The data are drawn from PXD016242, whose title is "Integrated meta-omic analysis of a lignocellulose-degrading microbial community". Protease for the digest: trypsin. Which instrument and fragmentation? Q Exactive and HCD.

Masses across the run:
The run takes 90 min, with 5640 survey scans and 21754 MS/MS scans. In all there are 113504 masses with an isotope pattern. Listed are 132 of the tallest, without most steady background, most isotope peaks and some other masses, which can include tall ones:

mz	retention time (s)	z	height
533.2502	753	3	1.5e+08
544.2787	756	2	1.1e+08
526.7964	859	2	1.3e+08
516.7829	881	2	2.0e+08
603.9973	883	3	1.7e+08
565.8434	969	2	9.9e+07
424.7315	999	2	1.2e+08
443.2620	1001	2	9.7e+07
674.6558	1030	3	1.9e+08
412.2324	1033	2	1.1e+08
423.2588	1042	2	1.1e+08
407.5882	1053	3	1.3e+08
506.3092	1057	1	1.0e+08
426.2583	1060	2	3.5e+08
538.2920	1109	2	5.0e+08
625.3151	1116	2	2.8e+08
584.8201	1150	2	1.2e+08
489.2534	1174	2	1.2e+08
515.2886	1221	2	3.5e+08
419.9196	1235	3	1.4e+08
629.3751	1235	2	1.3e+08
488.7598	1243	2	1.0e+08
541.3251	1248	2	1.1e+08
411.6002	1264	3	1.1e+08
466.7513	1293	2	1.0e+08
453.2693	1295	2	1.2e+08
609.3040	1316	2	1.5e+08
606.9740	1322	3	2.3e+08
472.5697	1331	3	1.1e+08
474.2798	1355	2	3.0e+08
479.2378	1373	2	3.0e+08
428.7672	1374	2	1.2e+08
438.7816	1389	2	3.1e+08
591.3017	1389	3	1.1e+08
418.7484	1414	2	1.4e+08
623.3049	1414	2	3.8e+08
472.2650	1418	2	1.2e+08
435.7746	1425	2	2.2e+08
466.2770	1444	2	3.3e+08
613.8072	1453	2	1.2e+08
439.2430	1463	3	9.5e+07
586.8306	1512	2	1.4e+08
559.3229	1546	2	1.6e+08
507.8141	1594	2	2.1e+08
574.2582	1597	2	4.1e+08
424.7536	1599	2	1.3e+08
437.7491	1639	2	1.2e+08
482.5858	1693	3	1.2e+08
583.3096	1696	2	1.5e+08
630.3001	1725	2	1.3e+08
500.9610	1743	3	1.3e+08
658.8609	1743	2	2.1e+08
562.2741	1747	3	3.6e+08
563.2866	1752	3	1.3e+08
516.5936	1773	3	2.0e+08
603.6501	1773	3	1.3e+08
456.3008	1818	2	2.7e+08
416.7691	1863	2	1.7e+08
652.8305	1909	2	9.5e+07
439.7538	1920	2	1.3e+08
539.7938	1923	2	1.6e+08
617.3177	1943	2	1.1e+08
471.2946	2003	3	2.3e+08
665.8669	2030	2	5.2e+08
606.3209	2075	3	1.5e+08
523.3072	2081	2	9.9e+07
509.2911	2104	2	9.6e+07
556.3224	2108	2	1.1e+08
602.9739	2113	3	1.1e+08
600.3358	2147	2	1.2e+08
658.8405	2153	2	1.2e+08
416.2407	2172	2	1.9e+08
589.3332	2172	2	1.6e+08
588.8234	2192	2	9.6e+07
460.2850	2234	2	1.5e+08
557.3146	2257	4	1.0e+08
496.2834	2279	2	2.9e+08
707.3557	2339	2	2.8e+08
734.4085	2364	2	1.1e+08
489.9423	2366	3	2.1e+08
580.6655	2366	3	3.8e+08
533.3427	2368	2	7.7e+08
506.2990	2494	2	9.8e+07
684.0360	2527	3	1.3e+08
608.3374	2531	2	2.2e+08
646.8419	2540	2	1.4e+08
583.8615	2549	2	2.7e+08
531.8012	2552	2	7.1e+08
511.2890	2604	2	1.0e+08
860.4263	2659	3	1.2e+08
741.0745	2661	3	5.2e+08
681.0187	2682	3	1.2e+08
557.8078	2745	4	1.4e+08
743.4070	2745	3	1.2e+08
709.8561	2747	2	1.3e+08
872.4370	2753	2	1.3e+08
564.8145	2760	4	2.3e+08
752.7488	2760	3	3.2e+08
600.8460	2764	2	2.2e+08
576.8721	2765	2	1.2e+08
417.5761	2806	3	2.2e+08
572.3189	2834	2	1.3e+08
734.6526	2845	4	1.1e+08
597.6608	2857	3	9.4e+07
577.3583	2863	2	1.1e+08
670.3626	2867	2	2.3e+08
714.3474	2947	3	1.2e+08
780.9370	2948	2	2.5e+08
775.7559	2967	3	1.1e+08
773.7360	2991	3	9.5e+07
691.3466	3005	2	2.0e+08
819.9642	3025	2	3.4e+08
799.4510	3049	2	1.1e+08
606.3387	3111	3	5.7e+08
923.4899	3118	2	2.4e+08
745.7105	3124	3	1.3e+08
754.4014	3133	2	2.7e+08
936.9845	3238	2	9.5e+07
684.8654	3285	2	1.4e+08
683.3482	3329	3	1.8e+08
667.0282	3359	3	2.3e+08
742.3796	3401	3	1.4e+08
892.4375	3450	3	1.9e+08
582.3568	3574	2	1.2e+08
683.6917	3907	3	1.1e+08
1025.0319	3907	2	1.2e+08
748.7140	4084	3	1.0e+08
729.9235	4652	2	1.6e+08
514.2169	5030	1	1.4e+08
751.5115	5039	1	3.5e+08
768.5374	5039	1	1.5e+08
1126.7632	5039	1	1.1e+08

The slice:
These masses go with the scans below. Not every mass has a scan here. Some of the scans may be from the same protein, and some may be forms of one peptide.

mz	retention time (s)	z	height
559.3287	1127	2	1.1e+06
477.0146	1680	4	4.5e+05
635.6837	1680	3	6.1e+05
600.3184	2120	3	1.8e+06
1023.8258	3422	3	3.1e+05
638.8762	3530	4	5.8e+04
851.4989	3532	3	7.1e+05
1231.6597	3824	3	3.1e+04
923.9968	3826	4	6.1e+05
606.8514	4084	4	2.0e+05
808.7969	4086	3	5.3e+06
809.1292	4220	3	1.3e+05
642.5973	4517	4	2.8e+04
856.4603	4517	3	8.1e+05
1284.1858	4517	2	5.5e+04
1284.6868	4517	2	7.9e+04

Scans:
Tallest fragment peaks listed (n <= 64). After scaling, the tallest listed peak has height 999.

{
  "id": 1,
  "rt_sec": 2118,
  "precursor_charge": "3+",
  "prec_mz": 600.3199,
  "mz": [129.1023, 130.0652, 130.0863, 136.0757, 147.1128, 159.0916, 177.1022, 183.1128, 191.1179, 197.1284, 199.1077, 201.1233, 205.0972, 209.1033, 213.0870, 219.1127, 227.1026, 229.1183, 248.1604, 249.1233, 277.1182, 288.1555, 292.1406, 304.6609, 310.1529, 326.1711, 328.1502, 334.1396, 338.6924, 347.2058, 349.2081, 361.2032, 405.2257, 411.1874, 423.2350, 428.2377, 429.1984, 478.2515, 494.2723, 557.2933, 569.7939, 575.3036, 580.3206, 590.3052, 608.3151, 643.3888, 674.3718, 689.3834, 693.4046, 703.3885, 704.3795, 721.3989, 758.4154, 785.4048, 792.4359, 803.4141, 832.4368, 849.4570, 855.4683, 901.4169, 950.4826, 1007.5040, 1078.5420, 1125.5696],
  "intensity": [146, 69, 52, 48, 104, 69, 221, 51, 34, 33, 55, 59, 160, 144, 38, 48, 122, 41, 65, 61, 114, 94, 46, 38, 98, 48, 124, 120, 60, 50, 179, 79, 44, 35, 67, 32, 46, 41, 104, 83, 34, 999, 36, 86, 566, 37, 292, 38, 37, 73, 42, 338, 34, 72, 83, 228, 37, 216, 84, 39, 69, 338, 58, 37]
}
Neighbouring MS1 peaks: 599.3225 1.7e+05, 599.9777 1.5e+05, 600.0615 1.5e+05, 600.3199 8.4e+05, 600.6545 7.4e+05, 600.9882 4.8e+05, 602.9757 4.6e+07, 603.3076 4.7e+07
ID: AHTIANLAGFEVPETTK
Probability correct: 0.99
Runners-up: nothing close
From: Aldehyde-alcohol dehydrogenase (Cthe_0423, A3DCI2, Acetivibrio thermocellus)
Peak labels:
  147.1128 y1
  248.1604 y2
  349.2081 y3
  478.2515 y4
  575.3036 y5
  288.1555 y5(2+)
  674.3718 y6
  803.4141 y7
  950.4826 y8
  1007.5040 y9
  1078.5420 y10
  209.1033 b2
  310.1529 b3
  423.2350 b4
  494.2723 b5
  608.3151 b6
  304.6609 b6(2+)
  721.3989 b7
  361.2032 b7(2+)
  792.4359 b8
  849.4570 b9
  1125.5696 b11
  129.1023 y1-H2O
  130.0863 y1-NH3
  557.2933 y5-H2O
  785.4048 y7-H2O
  292.1406 b3-H2O
  405.2257 b4-H2O
  590.3052 b6-H2O
  703.3885 b7-H2O
  704.3795 b7-NH3
  832.4368 b9-NH3
  580.3206 a6
  693.4046 a7
  177.1022 int. GF-CO
  197.1284 int. VP
  199.1077 int. PE-CO
  201.1233 int. EV-CO
  205.0972 int. GF
  227.1026 int. PE
  229.1183 int. EV
  249.1233 int. FE-CO
  277.1182 int. FE
  326.1711 int. EVP
  328.1502 int. PET
  334.1396 int. GFE
  429.1984 int. PETT

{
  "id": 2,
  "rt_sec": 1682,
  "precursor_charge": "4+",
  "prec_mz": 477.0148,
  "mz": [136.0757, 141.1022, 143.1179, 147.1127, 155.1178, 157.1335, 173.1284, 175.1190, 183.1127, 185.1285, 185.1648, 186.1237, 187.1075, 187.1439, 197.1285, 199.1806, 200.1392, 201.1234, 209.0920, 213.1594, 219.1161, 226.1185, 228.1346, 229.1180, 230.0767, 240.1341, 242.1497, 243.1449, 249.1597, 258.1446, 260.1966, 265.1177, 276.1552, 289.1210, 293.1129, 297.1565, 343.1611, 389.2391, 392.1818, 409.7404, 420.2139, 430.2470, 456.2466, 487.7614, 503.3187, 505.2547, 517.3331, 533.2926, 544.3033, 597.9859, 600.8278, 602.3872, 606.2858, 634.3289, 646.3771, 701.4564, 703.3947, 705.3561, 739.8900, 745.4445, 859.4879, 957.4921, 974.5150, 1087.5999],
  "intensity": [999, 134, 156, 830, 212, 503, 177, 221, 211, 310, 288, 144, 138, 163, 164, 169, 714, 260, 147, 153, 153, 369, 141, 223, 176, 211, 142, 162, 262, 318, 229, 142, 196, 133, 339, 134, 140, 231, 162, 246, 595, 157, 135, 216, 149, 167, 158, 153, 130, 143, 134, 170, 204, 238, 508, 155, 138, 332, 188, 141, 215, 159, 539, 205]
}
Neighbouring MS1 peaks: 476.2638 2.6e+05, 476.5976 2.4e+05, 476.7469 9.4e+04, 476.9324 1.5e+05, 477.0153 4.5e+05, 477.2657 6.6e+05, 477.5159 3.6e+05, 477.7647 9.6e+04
ID: IANKYEVIDNVEKLEK
Probability correct: 0.99
Runners-up: nothing close
From: Aldehyde-alcohol dehydrogenase (Cthe_0423, A3DCI2, Acetivibrio thermocellus)
Peak labels:
  147.1127 y1
  276.1552 y2
  389.2391 y3
  517.3331 y4
  646.3771 y5
  745.4445 y6
  859.4879 y7
  430.2470 y7(2+)
  974.5150 y8
  487.7614 y8(2+)
  1087.5999 y9
  544.3033 y9(2+)
  739.8900 y12(2+)
  597.9859 y15(3+)
  185.1285 b2
  258.1446 y2-H2O
  957.4921 y8-NH3
  157.1335 a2
  343.1611 int. IDN
  392.1818 int. YEV
  136.0757 immonium Y

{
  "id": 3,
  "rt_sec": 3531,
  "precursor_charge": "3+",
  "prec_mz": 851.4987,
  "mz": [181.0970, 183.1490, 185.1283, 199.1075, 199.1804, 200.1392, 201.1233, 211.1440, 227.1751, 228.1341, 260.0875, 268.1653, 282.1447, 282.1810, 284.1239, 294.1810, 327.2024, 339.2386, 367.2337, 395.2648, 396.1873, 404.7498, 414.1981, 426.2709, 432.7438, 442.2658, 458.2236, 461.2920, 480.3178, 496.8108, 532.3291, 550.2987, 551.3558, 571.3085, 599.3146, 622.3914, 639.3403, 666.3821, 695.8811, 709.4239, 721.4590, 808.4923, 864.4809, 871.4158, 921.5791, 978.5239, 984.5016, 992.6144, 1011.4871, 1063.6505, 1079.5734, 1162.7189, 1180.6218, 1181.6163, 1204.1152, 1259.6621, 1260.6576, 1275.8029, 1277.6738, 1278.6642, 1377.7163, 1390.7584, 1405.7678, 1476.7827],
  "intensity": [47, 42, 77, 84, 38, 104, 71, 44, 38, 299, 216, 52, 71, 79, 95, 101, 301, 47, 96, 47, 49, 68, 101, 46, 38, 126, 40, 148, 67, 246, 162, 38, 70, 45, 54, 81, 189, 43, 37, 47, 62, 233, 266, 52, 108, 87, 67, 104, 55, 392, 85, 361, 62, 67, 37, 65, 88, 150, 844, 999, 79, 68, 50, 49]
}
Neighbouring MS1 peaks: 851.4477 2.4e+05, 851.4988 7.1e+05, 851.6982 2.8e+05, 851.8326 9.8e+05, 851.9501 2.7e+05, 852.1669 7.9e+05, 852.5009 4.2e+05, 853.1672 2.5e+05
ID: KIAEPLGVIAAVIPTTNPTSTAIFK
Probability correct: 0.99
Runners-up: nothing close
From: Aldehyde-alcohol dehydrogenase (Cthe_0423, A3DCI2, Acetivibrio thermocellus)
Peak labels:
  294.1810 y2
  666.3821 y6
  864.4809 y8
  432.7438 y8(2+)
  978.5239 y9
  1079.5734 y10
  1180.6218 y11
  1277.6738 y12
  639.3403 y12(2+)
  1390.7584 y13
  695.8811 y13(2+)
  442.2658 b4
  709.4239 b7
  808.4923 b8
  404.7498 b8(2+)
  921.5791 b9
  461.2920 b9(2+)
  992.6144 b10
  496.8108 b10(2+)
  1063.6505 b11
  532.3291 b11(2+)
  1162.7189 b12
  1275.8029 b13
  1259.6621 y12-H2O
  1260.6576 y12-NH3
  181.0970 int. PT-H2O
  183.1490 int. PL-CO
  185.1283 int. IA
  199.1075 int. PT
  211.1440 int. PL
  268.1653 int. PLG
  367.2337 int. PLGV
  414.1981 int. PTTN
  458.2236 int. PTSTA
  480.3178 int. PLGVI
  551.3558 int. PLGVIA
  571.3085 int. PTSTAI
  1181.6163 y11 M+1

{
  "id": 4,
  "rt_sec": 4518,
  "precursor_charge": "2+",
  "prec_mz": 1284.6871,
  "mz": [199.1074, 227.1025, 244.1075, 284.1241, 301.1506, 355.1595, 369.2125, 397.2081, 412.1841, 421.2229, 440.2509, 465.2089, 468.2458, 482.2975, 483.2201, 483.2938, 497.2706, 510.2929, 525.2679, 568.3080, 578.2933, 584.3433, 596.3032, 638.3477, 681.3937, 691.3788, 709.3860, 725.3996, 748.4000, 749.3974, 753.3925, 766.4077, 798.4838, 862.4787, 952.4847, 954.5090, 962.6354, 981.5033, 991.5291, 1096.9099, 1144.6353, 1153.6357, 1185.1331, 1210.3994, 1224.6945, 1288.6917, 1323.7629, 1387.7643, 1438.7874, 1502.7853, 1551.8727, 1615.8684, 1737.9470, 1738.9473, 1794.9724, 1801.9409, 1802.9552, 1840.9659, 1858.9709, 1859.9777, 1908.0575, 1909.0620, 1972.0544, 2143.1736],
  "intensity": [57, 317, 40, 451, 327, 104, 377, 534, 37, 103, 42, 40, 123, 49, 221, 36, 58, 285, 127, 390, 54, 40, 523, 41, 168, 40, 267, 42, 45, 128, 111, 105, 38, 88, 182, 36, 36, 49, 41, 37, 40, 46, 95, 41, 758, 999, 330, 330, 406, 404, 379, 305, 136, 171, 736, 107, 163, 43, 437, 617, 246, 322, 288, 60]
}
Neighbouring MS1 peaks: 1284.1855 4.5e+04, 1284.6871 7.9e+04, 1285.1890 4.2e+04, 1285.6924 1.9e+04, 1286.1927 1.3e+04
ID: AGAPEGIIGWIDVPSLELTNLVM(ox)R selected as M+1
Probability correct: 0.99
Runners-up: nothing close
From: Aldehyde-alcohol dehydrogenase (Cthe_0423, A3DCI2, Acetivibrio thermocellus)
Peak labels:
  421.2229 y3
  749.3974 y6
  862.4787 y7
  991.5291 y8
  1288.6917 y11
  1387.7643 y12
  1502.7853 y13
  1615.8684 y14
  1801.9409 y15
  1858.9709 y16
  1972.0544 y17
  483.2201 b6
  596.3032 b7
  709.3860 b8
  766.4077 b9
  952.4847 b10
  798.4838 y7-CH4SO
  1224.6945 y11-CH4SO
  1323.7629 y12-CH4SO
  1438.7874 y13-CH4SO
  1551.8727 y14-CH4SO
  1737.9470 y15-CH4SO
  1794.9724 y16-CH4SO
  1840.9659 y16-H2O
  1908.0575 y17-CH4SO
  465.2089 b6-H2O
  578.2933 b7-H2O
  691.3788 b8-H2O
  748.4000 b9-H2O
  568.3080 a7
  681.3937 a8
  284.1241 int. PEG
  355.1595 int. GAPE
  397.2081 int. PEGI
  510.2929 int. PEGII
  1738.9473 y15-CH4SO M+1
  1802.9552 y15 M+1
  1859.9777 y16 M+1
  1909.0620 y17-CH4SO M+1

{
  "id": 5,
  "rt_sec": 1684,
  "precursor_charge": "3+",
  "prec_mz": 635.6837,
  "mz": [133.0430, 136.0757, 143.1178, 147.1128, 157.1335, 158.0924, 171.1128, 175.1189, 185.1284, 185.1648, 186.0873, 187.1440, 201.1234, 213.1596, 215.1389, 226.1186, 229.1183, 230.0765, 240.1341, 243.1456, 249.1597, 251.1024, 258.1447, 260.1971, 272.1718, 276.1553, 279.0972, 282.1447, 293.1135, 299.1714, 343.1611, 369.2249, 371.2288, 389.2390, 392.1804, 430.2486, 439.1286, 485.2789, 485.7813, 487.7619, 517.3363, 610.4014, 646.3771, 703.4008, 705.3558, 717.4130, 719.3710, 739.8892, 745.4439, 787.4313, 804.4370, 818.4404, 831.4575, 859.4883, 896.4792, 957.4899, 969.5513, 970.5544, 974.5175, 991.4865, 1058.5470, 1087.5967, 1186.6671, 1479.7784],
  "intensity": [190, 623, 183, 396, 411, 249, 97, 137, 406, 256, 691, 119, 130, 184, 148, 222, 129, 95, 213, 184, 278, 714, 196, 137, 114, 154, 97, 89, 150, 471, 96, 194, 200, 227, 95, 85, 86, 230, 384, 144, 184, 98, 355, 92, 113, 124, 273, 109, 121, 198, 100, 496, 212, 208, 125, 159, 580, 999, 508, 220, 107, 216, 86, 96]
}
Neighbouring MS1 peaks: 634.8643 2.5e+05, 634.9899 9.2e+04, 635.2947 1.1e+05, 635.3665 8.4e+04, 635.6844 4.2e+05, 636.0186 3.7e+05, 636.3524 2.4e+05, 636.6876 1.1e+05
Same neutral mass as scan 2, in a different charge state and at about the same time. Recurring here: scan 2's y5, y6, y7, y7(2+), y8, y8(2+), y9 and y12(2+).
ID: IANKYEVIDNVEKLEK
Probability correct: 0.99
Runners-up: nothing close
From: Aldehyde-alcohol dehydrogenase (Cthe_0423, A3DCI2, Acetivibrio thermocellus)
Peak labels:
  147.1128 y1
  276.1553 y2
  389.2390 y3
  517.3363 y4
  646.3771 y5
  745.4439 y6
  859.4883 y7
  430.2486 y7(2+)
  974.5175 y8
  487.7619 y8(2+)
  1087.5967 y9
  1186.6671 y10
  739.8892 y12(2+)
  896.4792 y15(2+)
  185.1284 b2
  299.1714 b3
  719.3710 b6
  818.4404 b7
  258.1447 y2-H2O
  371.2288 y3-H2O
  957.4899 y8-NH3
  282.1447 b3-NH3
  157.1335 a2
  158.0924 int. AN-CO
  185.1648 int. VI-CO
  186.0873 int. AN
  201.1234 int. EV-CO
  213.1596 int. VI
  229.1183 int. EV
  230.0765 int. DN
  243.1456 int. NK
  293.1135 int. YE
  343.1611 int. IDN
  392.1804 int. YEV
  136.0757 immonium Y

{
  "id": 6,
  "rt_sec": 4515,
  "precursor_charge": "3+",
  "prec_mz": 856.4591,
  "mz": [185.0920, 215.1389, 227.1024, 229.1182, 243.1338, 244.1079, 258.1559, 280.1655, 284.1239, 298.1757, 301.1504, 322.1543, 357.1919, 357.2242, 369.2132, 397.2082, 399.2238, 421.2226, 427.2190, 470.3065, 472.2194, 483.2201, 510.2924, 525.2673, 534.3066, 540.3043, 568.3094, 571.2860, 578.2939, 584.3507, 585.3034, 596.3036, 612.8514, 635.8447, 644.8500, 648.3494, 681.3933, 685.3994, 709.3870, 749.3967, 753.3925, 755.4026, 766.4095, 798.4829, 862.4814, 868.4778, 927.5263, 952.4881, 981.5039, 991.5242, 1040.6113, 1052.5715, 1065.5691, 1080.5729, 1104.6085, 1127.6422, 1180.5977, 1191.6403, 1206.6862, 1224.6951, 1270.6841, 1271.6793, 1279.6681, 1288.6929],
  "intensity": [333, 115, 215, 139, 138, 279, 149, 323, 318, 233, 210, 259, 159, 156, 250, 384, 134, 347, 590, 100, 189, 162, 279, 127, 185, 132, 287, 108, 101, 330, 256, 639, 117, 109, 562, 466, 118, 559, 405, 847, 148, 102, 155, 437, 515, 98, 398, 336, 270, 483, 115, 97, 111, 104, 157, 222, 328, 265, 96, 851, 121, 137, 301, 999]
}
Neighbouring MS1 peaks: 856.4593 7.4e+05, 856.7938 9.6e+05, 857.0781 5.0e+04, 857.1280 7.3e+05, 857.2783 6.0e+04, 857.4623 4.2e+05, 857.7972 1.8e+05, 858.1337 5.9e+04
ID: AGAPEGIIGWIDVPSLELTNLVM(ox)R
Probability correct: 0.99
Runners-up: nothing close
From: Aldehyde-alcohol dehydrogenase (Cthe_0423, A3DCI2, Acetivibrio thermocellus)
Peak labels:
  322.1543 y2
  421.2226 y3
  534.3066 y4
  648.3494 y5
  749.3967 y6
  862.4814 y7
  991.5242 y8
  1104.6085 y9
  1191.6403 y10
  1288.6929 y11
  644.8500 y11(2+)
  483.2201 b6
  596.3036 b7
  709.3870 b8
  766.4095 b9
  952.4881 b10
  1065.5691 b11
  1180.5977 b12
  1279.6681 b13
  258.1559 y2-CH4SO
  357.2242 y3-CH4SO
  470.3065 y4-CH4SO
  584.3507 y5-CH4SO
  685.3994 y6-CH4SO
  798.4829 y7-CH4SO
  927.5263 y8-CH4SO
  1040.6113 y9-CH4SO
  1127.6422 y10-CH4SO
  1224.6951 y11-CH4SO
  1270.6841 y11-H2O
  612.8514 y11-CH4SO(2+)
  635.8447 y11-H2O(2+)
  578.2939 b7-H2O
  568.3094 a7
  681.3933 a8
  185.0920 int. PS
  215.1389 int. LT
  227.1024 int. PE
  229.1182 int. ID
  243.1338 int. LE
  244.1079 int. GW
  280.1655 int. PSL-H2O
  284.1239 int. PEG
  298.1757 int. PSL
  357.1919 int. IGW
  397.2082 int. PEGI
  427.2190 int. PSLE
  472.2194 int. GWID
  510.2924 int. PEGII
  540.3043 int. PSLEL
  1271.6793 y11-H2O M+1

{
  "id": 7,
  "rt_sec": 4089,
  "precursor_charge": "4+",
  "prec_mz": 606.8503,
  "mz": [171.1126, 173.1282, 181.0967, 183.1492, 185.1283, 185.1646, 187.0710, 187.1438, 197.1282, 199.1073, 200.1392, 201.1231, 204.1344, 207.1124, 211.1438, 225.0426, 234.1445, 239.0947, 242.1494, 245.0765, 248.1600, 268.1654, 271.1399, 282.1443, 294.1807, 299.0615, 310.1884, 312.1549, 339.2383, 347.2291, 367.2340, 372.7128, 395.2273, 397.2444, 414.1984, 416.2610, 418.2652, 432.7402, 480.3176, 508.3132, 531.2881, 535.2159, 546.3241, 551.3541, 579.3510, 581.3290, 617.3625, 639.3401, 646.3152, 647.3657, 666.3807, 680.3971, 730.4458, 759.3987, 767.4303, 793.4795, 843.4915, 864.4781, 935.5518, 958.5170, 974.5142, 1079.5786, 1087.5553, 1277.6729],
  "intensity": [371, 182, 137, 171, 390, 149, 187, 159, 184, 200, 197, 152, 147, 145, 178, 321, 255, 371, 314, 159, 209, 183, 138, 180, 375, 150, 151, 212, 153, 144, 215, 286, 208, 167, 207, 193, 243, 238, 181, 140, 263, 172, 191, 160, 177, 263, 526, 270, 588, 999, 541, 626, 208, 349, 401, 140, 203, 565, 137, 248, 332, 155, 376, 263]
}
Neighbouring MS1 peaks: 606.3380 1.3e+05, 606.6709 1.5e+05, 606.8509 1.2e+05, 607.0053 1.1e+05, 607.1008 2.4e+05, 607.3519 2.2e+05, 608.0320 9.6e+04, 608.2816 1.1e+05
Relative to scan 3, this peptide measures about 128.10 Da lighter. The peaks in common include scan 3's y2, y6, y8, y8(2+), y10, y12 and y12(2+). Moved by the same mass: scan 3's b7 to 581.3290 (b6 here), b8 to 680.3971 (b7 here), b9 to 793.4795 (b8 here), b11 to 935.5518 (b10 here).
ID: IAEPLGVIAAVIPTTNPTSTAIFK
Probability correct: 0.99
Runners-up: nothing close
From: Aldehyde-alcohol dehydrogenase (Cthe_0423, A3DCI2, Acetivibrio thermocellus)
Peak labels:
  294.1807 y2
  204.1344 y3(2+)
  579.3510 y5
  666.3807 y6
  767.4303 y7
  864.4781 y8
  432.7402 y8(2+)
  1079.5786 y10
  1277.6729 y12
  639.3401 y12(2+)
  185.1283 b2
  581.3290 b6
  680.3971 b7
  793.4795 b8
  935.5518 b10
  531.2881 y10-H2O(2+)
  242.1494 int. AAV
  268.1654 int. PLG
  367.2340 int. PLGV
  414.1984 int. PTTN
  480.3176 int. PLGVI
  551.3541 int. PLGVIA
Probably mixed in: VFRPFPVDELAQALSK, charge 3, m/z 606.34; its peaks: y2 234.1445, y3 347.2291, y4 418.2652, y5 546.3241, y6 617.3625, b5 647.3657, y7 730.4458, b7 843.4915, b8 958.5170, y9 974.5142, b9 1087.5553

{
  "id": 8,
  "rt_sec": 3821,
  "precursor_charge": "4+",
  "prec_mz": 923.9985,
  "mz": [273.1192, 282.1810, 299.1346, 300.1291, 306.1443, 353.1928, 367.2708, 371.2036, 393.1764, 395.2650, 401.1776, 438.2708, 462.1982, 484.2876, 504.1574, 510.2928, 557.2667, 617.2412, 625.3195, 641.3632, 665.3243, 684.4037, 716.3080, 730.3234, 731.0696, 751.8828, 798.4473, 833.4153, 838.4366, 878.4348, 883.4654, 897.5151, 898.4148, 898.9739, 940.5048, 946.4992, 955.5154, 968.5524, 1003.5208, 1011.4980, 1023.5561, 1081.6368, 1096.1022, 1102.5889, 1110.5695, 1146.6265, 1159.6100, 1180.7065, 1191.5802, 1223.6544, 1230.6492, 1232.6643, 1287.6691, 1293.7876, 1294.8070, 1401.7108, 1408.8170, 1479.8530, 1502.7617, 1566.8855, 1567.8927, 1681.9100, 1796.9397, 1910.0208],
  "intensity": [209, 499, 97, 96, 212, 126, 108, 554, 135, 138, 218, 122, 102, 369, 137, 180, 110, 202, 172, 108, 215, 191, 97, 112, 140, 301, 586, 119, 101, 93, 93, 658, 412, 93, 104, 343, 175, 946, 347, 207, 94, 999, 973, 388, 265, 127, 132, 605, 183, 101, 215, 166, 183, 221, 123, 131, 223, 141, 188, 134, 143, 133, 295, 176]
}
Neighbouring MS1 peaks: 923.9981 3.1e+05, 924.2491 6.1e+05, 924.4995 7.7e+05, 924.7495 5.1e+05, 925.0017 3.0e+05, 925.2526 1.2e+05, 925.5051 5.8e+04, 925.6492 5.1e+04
ID: AAYSSGKPAIGVGAGNTPAIIDDSADIVLAVNSIIHSK
Probability correct: 0.99
Runners-up: nothing close
From: Aldehyde-alcohol dehydrogenase (Cthe_0423, A3DCI2, Acetivibrio thermocellus)
Peak labels:
  371.2036 y3
  484.2876 y4
  684.4037 y6
  798.4473 y7
  897.5151 y8
  968.5524 y9
  1081.6368 y10
  1180.7065 y11
  1293.7876 y12
  1408.8170 y13
  1479.8530 y14
  1566.8855 y15
  1681.9100 y16
  1796.9397 y17
  898.9739 y17(2+)
  1910.0208 y18
  955.5154 y18(2+)
  1096.1022 y21(2+)
  731.0696 y21(3+)
  1146.6265 y22(2+)
  306.1443 b3
  393.1764 b4
  665.3243 b7
  833.4153 b9
  946.4992 b10
  1003.5208 b11
  1102.5889 b12
  1159.6100 b13
  1230.6492 b14
  1287.6691 b15
  1401.7108 b16
  1502.7617 b17
  751.8828 b17(2+)
  353.1928 y3-H2O
  1223.6544 y24-NH3(2+)
  462.1982 b5-H2O
  883.4654 b20-H2O(2+)
  940.5048 b21-NH3(2+)
  1191.5802 b26-H2O(2+)
  273.1192 int. GNT
  282.1810 int. PAI
  300.1291 int. GAGN
  395.2650 int. PAII
  438.2708 int. PAIGV
  510.2928 int. PAIID
  625.3195 int. PAIIDD
  1567.8927 y15 M+1

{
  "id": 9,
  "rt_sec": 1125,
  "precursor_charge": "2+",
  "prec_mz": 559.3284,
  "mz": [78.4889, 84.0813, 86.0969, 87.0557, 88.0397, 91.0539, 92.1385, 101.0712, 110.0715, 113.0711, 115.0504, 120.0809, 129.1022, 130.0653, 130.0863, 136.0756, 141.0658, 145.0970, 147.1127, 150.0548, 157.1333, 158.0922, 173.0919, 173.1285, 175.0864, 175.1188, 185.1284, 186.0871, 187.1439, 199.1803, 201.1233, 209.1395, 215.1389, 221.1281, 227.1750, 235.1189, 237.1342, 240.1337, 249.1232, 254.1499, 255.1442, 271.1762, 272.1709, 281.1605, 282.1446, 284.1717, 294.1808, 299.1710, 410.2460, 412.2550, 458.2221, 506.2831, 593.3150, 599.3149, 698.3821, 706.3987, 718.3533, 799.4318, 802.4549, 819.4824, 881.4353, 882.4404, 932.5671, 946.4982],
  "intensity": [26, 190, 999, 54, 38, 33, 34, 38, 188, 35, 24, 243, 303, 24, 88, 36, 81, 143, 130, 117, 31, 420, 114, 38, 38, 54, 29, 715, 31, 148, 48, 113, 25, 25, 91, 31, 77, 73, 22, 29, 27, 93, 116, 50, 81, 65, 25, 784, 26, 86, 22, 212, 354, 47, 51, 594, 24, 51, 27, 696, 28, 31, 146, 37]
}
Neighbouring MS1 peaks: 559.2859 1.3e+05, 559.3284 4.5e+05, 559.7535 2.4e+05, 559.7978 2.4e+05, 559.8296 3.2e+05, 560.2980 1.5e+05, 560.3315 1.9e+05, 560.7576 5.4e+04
ID: NAIIISPHPR
Probability correct: 0.99
Runners-up: nothing close
From: Aldehyde-alcohol dehydrogenase (Cthe_0423, A3DCI2, Acetivibrio thermocellus)
Peak labels:
  175.1188 y1
  272.1709 y2
  506.2831 y4
  593.3150 y5
  706.3987 y6
  819.4824 y7
  410.2460 y7(2+)
  932.5671 y8
  186.0871 b2
  299.1710 b3
  412.2550 b4
  255.1442 y2-NH3
  802.4549 y7-NH3
  281.1605 b3-H2O
  282.1446 b3-NH3
  87.0557 a1
  158.0922 a2
  271.1762 a3
  157.1333 int. AI-CO
  173.1285 int. IS-CO
  185.1284 int. AI
  199.1803 int. II-CO
  201.1233 int. IS
  227.1750 int. II
  235.1189 int. PH
  86.0969 immonium L/I
  110.0715 immonium H

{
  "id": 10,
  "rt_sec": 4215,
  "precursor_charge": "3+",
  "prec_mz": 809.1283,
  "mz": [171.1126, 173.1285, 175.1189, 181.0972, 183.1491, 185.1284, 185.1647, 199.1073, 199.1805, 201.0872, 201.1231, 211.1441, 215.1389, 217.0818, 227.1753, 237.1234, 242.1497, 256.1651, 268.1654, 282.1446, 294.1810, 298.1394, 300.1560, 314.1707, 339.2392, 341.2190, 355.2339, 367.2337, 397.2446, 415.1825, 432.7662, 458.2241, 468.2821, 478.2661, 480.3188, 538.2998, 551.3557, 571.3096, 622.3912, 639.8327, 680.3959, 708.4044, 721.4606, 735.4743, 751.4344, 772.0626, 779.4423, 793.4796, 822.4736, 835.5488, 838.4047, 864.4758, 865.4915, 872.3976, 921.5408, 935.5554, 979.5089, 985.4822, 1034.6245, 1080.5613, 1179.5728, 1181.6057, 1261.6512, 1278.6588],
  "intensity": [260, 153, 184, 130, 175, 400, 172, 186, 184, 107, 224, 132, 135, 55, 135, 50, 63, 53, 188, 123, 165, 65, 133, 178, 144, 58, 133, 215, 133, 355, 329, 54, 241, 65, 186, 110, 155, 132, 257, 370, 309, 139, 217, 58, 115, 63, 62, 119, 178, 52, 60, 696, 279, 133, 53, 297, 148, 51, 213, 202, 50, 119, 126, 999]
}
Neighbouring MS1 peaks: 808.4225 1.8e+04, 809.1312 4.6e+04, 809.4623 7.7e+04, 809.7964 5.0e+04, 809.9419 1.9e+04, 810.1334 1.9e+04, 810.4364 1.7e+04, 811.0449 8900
Against scan 7, this peptide measures about 0.99 Da heavier. The peaks in common include that scan's b2, b7, b8, b10, y2 and y8. Moved by the same mass, divided by the ion's charge: that scan's y10 to 1080.5613, y12 to 1278.6588, y12(2+) to 639.8327.
ID: IAEPLGVIAAVIPTTN(deam)PTSTAIFK
Probability correct: 0.99
Runners-up: nothing close
From: Aldehyde-alcohol dehydrogenase (Cthe_0423, A3DCI2, Acetivibrio thermocellus)
Peak labels:
  294.1810 y2
  864.4758 y8
  979.5089 y9
  1080.5613 y10
  1181.6057 y11
  1278.6588 y12
  639.8327 y12(2+)
  185.1284 b2
  314.1707 b3
  680.3959 b7
  793.4796 b8
  935.5554 b10
  1034.6245 b11
  242.1497 int. AAV
  256.1651 int. IAA
  268.1654 int. PLG
  282.1446 int. PTT-H2O
  298.1394 int. AEP
  300.1560 int. PTT
  341.2190 int. GVIA
  355.2339 int. VIAA
  367.2337 int. PLGV
  415.1825 int. PTTN(deam)
  458.2241 int. PTSTA
  480.3188 int. PLGVI
  551.3557 int. PLGVIA
  571.3096 int. PTSTAI

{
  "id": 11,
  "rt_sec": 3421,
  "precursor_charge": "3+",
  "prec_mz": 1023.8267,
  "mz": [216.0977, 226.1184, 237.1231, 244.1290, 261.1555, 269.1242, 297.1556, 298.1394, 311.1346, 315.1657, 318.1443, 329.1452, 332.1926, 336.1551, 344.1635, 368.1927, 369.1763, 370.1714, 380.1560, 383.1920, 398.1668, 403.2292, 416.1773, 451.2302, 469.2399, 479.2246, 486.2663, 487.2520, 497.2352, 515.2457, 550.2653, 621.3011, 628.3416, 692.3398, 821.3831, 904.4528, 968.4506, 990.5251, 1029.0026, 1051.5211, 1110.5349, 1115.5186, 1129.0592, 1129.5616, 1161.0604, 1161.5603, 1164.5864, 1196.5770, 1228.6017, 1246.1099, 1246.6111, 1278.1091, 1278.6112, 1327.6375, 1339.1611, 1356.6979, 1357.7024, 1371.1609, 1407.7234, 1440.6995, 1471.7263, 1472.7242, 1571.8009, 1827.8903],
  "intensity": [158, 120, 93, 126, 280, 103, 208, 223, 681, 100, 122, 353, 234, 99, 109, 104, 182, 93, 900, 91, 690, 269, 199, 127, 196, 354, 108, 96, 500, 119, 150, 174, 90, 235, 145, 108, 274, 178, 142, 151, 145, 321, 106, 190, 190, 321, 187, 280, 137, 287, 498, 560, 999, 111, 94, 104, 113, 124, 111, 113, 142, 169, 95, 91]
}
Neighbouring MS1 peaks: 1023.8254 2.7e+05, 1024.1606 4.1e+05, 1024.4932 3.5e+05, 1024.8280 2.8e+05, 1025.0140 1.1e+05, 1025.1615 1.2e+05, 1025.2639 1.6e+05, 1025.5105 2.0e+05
ID: EAQSVYATYTQEQVDKIFFEAAM(ox)AANK
Probability correct: 0.99
Runners-up: nothing close
From: Aldehyde-alcohol dehydrogenase (Cthe_0423, A3DCI2, Acetivibrio thermocellus)
Peak labels:
  261.1555 y2
  332.1926 y3
  403.2292 y4
  550.2653 y5
  621.3011 y6
  692.3398 y7
  821.3831 y8
  968.4506 y9
  1115.5186 y10
  1228.6017 y11
  1356.6979 y12
  1471.7263 y13
  1827.8903 y16
  1029.0026 y18(2+)
  1110.5349 y19(2+)
  1161.0604 y20(2+)
  1196.5770 y21(2+)
  1278.1091 y22(2+)
  1327.6375 y23(2+)
  1371.1609 y24(2+)
  329.1452 b3
  416.1773 b4
  515.2457 b5
  244.1290 y2-NH3
  315.1657 y3-NH3
  486.2663 y5-CH4SO
  628.3416 y7-CH4SO
  904.4528 y9-CH4SO
  1051.5211 y10-CH4SO
  1407.7234 y13-CH4SO
  1129.0592 y20-CH4SO(2+)
  1246.1099 y22-CH4SO(2+)
  1339.1611 y24-CH4SO(2+)
  311.1346 b3-H2O
  398.1668 b4-H2O
  497.2352 b5-H2O
  487.2520 a5
  216.0977 int. QS
  318.1443 int. YAT-H2O
  336.1551 int. YAT
  1129.5616 y20-CH4SO(2+) M+1
  1161.5603 y20(2+) M+1
  1246.6111 y22-CH4SO(2+) M+1
  1278.6112 y22(2+) M+1
  1357.7024 y12 M+1
  1472.7242 y13 M+1

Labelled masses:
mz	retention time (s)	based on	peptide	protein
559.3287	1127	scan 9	NAIIISPHPR	Aldehyde-alcohol dehydrogenase (A3DCI2)
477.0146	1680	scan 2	IANKYEVIDNVEKLEK	Aldehyde-alcohol dehydrogenase (A3DCI2)
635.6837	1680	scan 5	IANKYEVIDNVEKLEK	Aldehyde-alcohol dehydrogenase (A3DCI2)
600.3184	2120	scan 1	AHTIANLAGFEVPETTK	Aldehyde-alcohol dehydrogenase (A3DCI2)
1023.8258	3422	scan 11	EAQSVYATYTQEQVDKIFFEAAM(ox)AANK	Aldehyde-alcohol dehydrogenase (A3DCI2)
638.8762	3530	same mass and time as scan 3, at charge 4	KIAEPLGVIAAVIPTTNPTSTAIFK	Aldehyde-alcohol dehydrogenase (A3DCI2)
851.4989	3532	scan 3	KIAEPLGVIAAVIPTTNPTSTAIFK	Aldehyde-alcohol dehydrogenase (A3DCI2)
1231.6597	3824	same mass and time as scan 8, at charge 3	AAYSSGKPAIGVGAGNTPAIIDDSADIVLAVNSIIHSK	Aldehyde-alcohol dehydrogenase (A3DCI2)
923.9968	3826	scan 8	AAYSSGKPAIGVGAGNTPAIIDDSADIVLAVNSIIHSK	Aldehyde-alcohol dehydrogenase (A3DCI2)
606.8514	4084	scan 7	IAEPLGVIAAVIPTTNPTSTAIFK	Aldehyde-alcohol dehydrogenase (A3DCI2)
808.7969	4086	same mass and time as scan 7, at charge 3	IAEPLGVIAAVIPTTNPTSTAIFK	Aldehyde-alcohol dehydrogenase (A3DCI2)
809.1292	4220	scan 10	IAEPLGVIAAVIPTTN(deam)PTSTAIFK	Aldehyde-alcohol dehydrogenase (A3DCI2)
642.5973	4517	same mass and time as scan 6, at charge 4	AGAPEGIIGWIDVPSLELTNLVM(ox)R	Aldehyde-alcohol dehydrogenase (A3DCI2)
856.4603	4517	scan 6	AGAPEGIIGWIDVPSLELTNLVM(ox)R	Aldehyde-alcohol dehydrogenase (A3DCI2)
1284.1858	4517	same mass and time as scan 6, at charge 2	AGAPEGIIGWIDVPSLELTNLVM(ox)R	Aldehyde-alcohol dehydrogenase (A3DCI2)
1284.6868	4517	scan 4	AGAPEGIIGWIDVPSLELTNLVM(ox)R selected as M+1	Aldehyde-alcohol dehydrogenase (A3DCI2)

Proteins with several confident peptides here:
- Scans 1, 2, 3, 4, 5, 6, 7, 8, 9, 10 and 11: 8 peptides of Aldehyde-alcohol dehydrogenase (Cthe_0423, A3DCI2, Acetivibrio thermocellus). These scans cover residues 4-19, 26-52, 107-131, 140-149, 168-191, 207-244 and 307-323 of its 873 residues.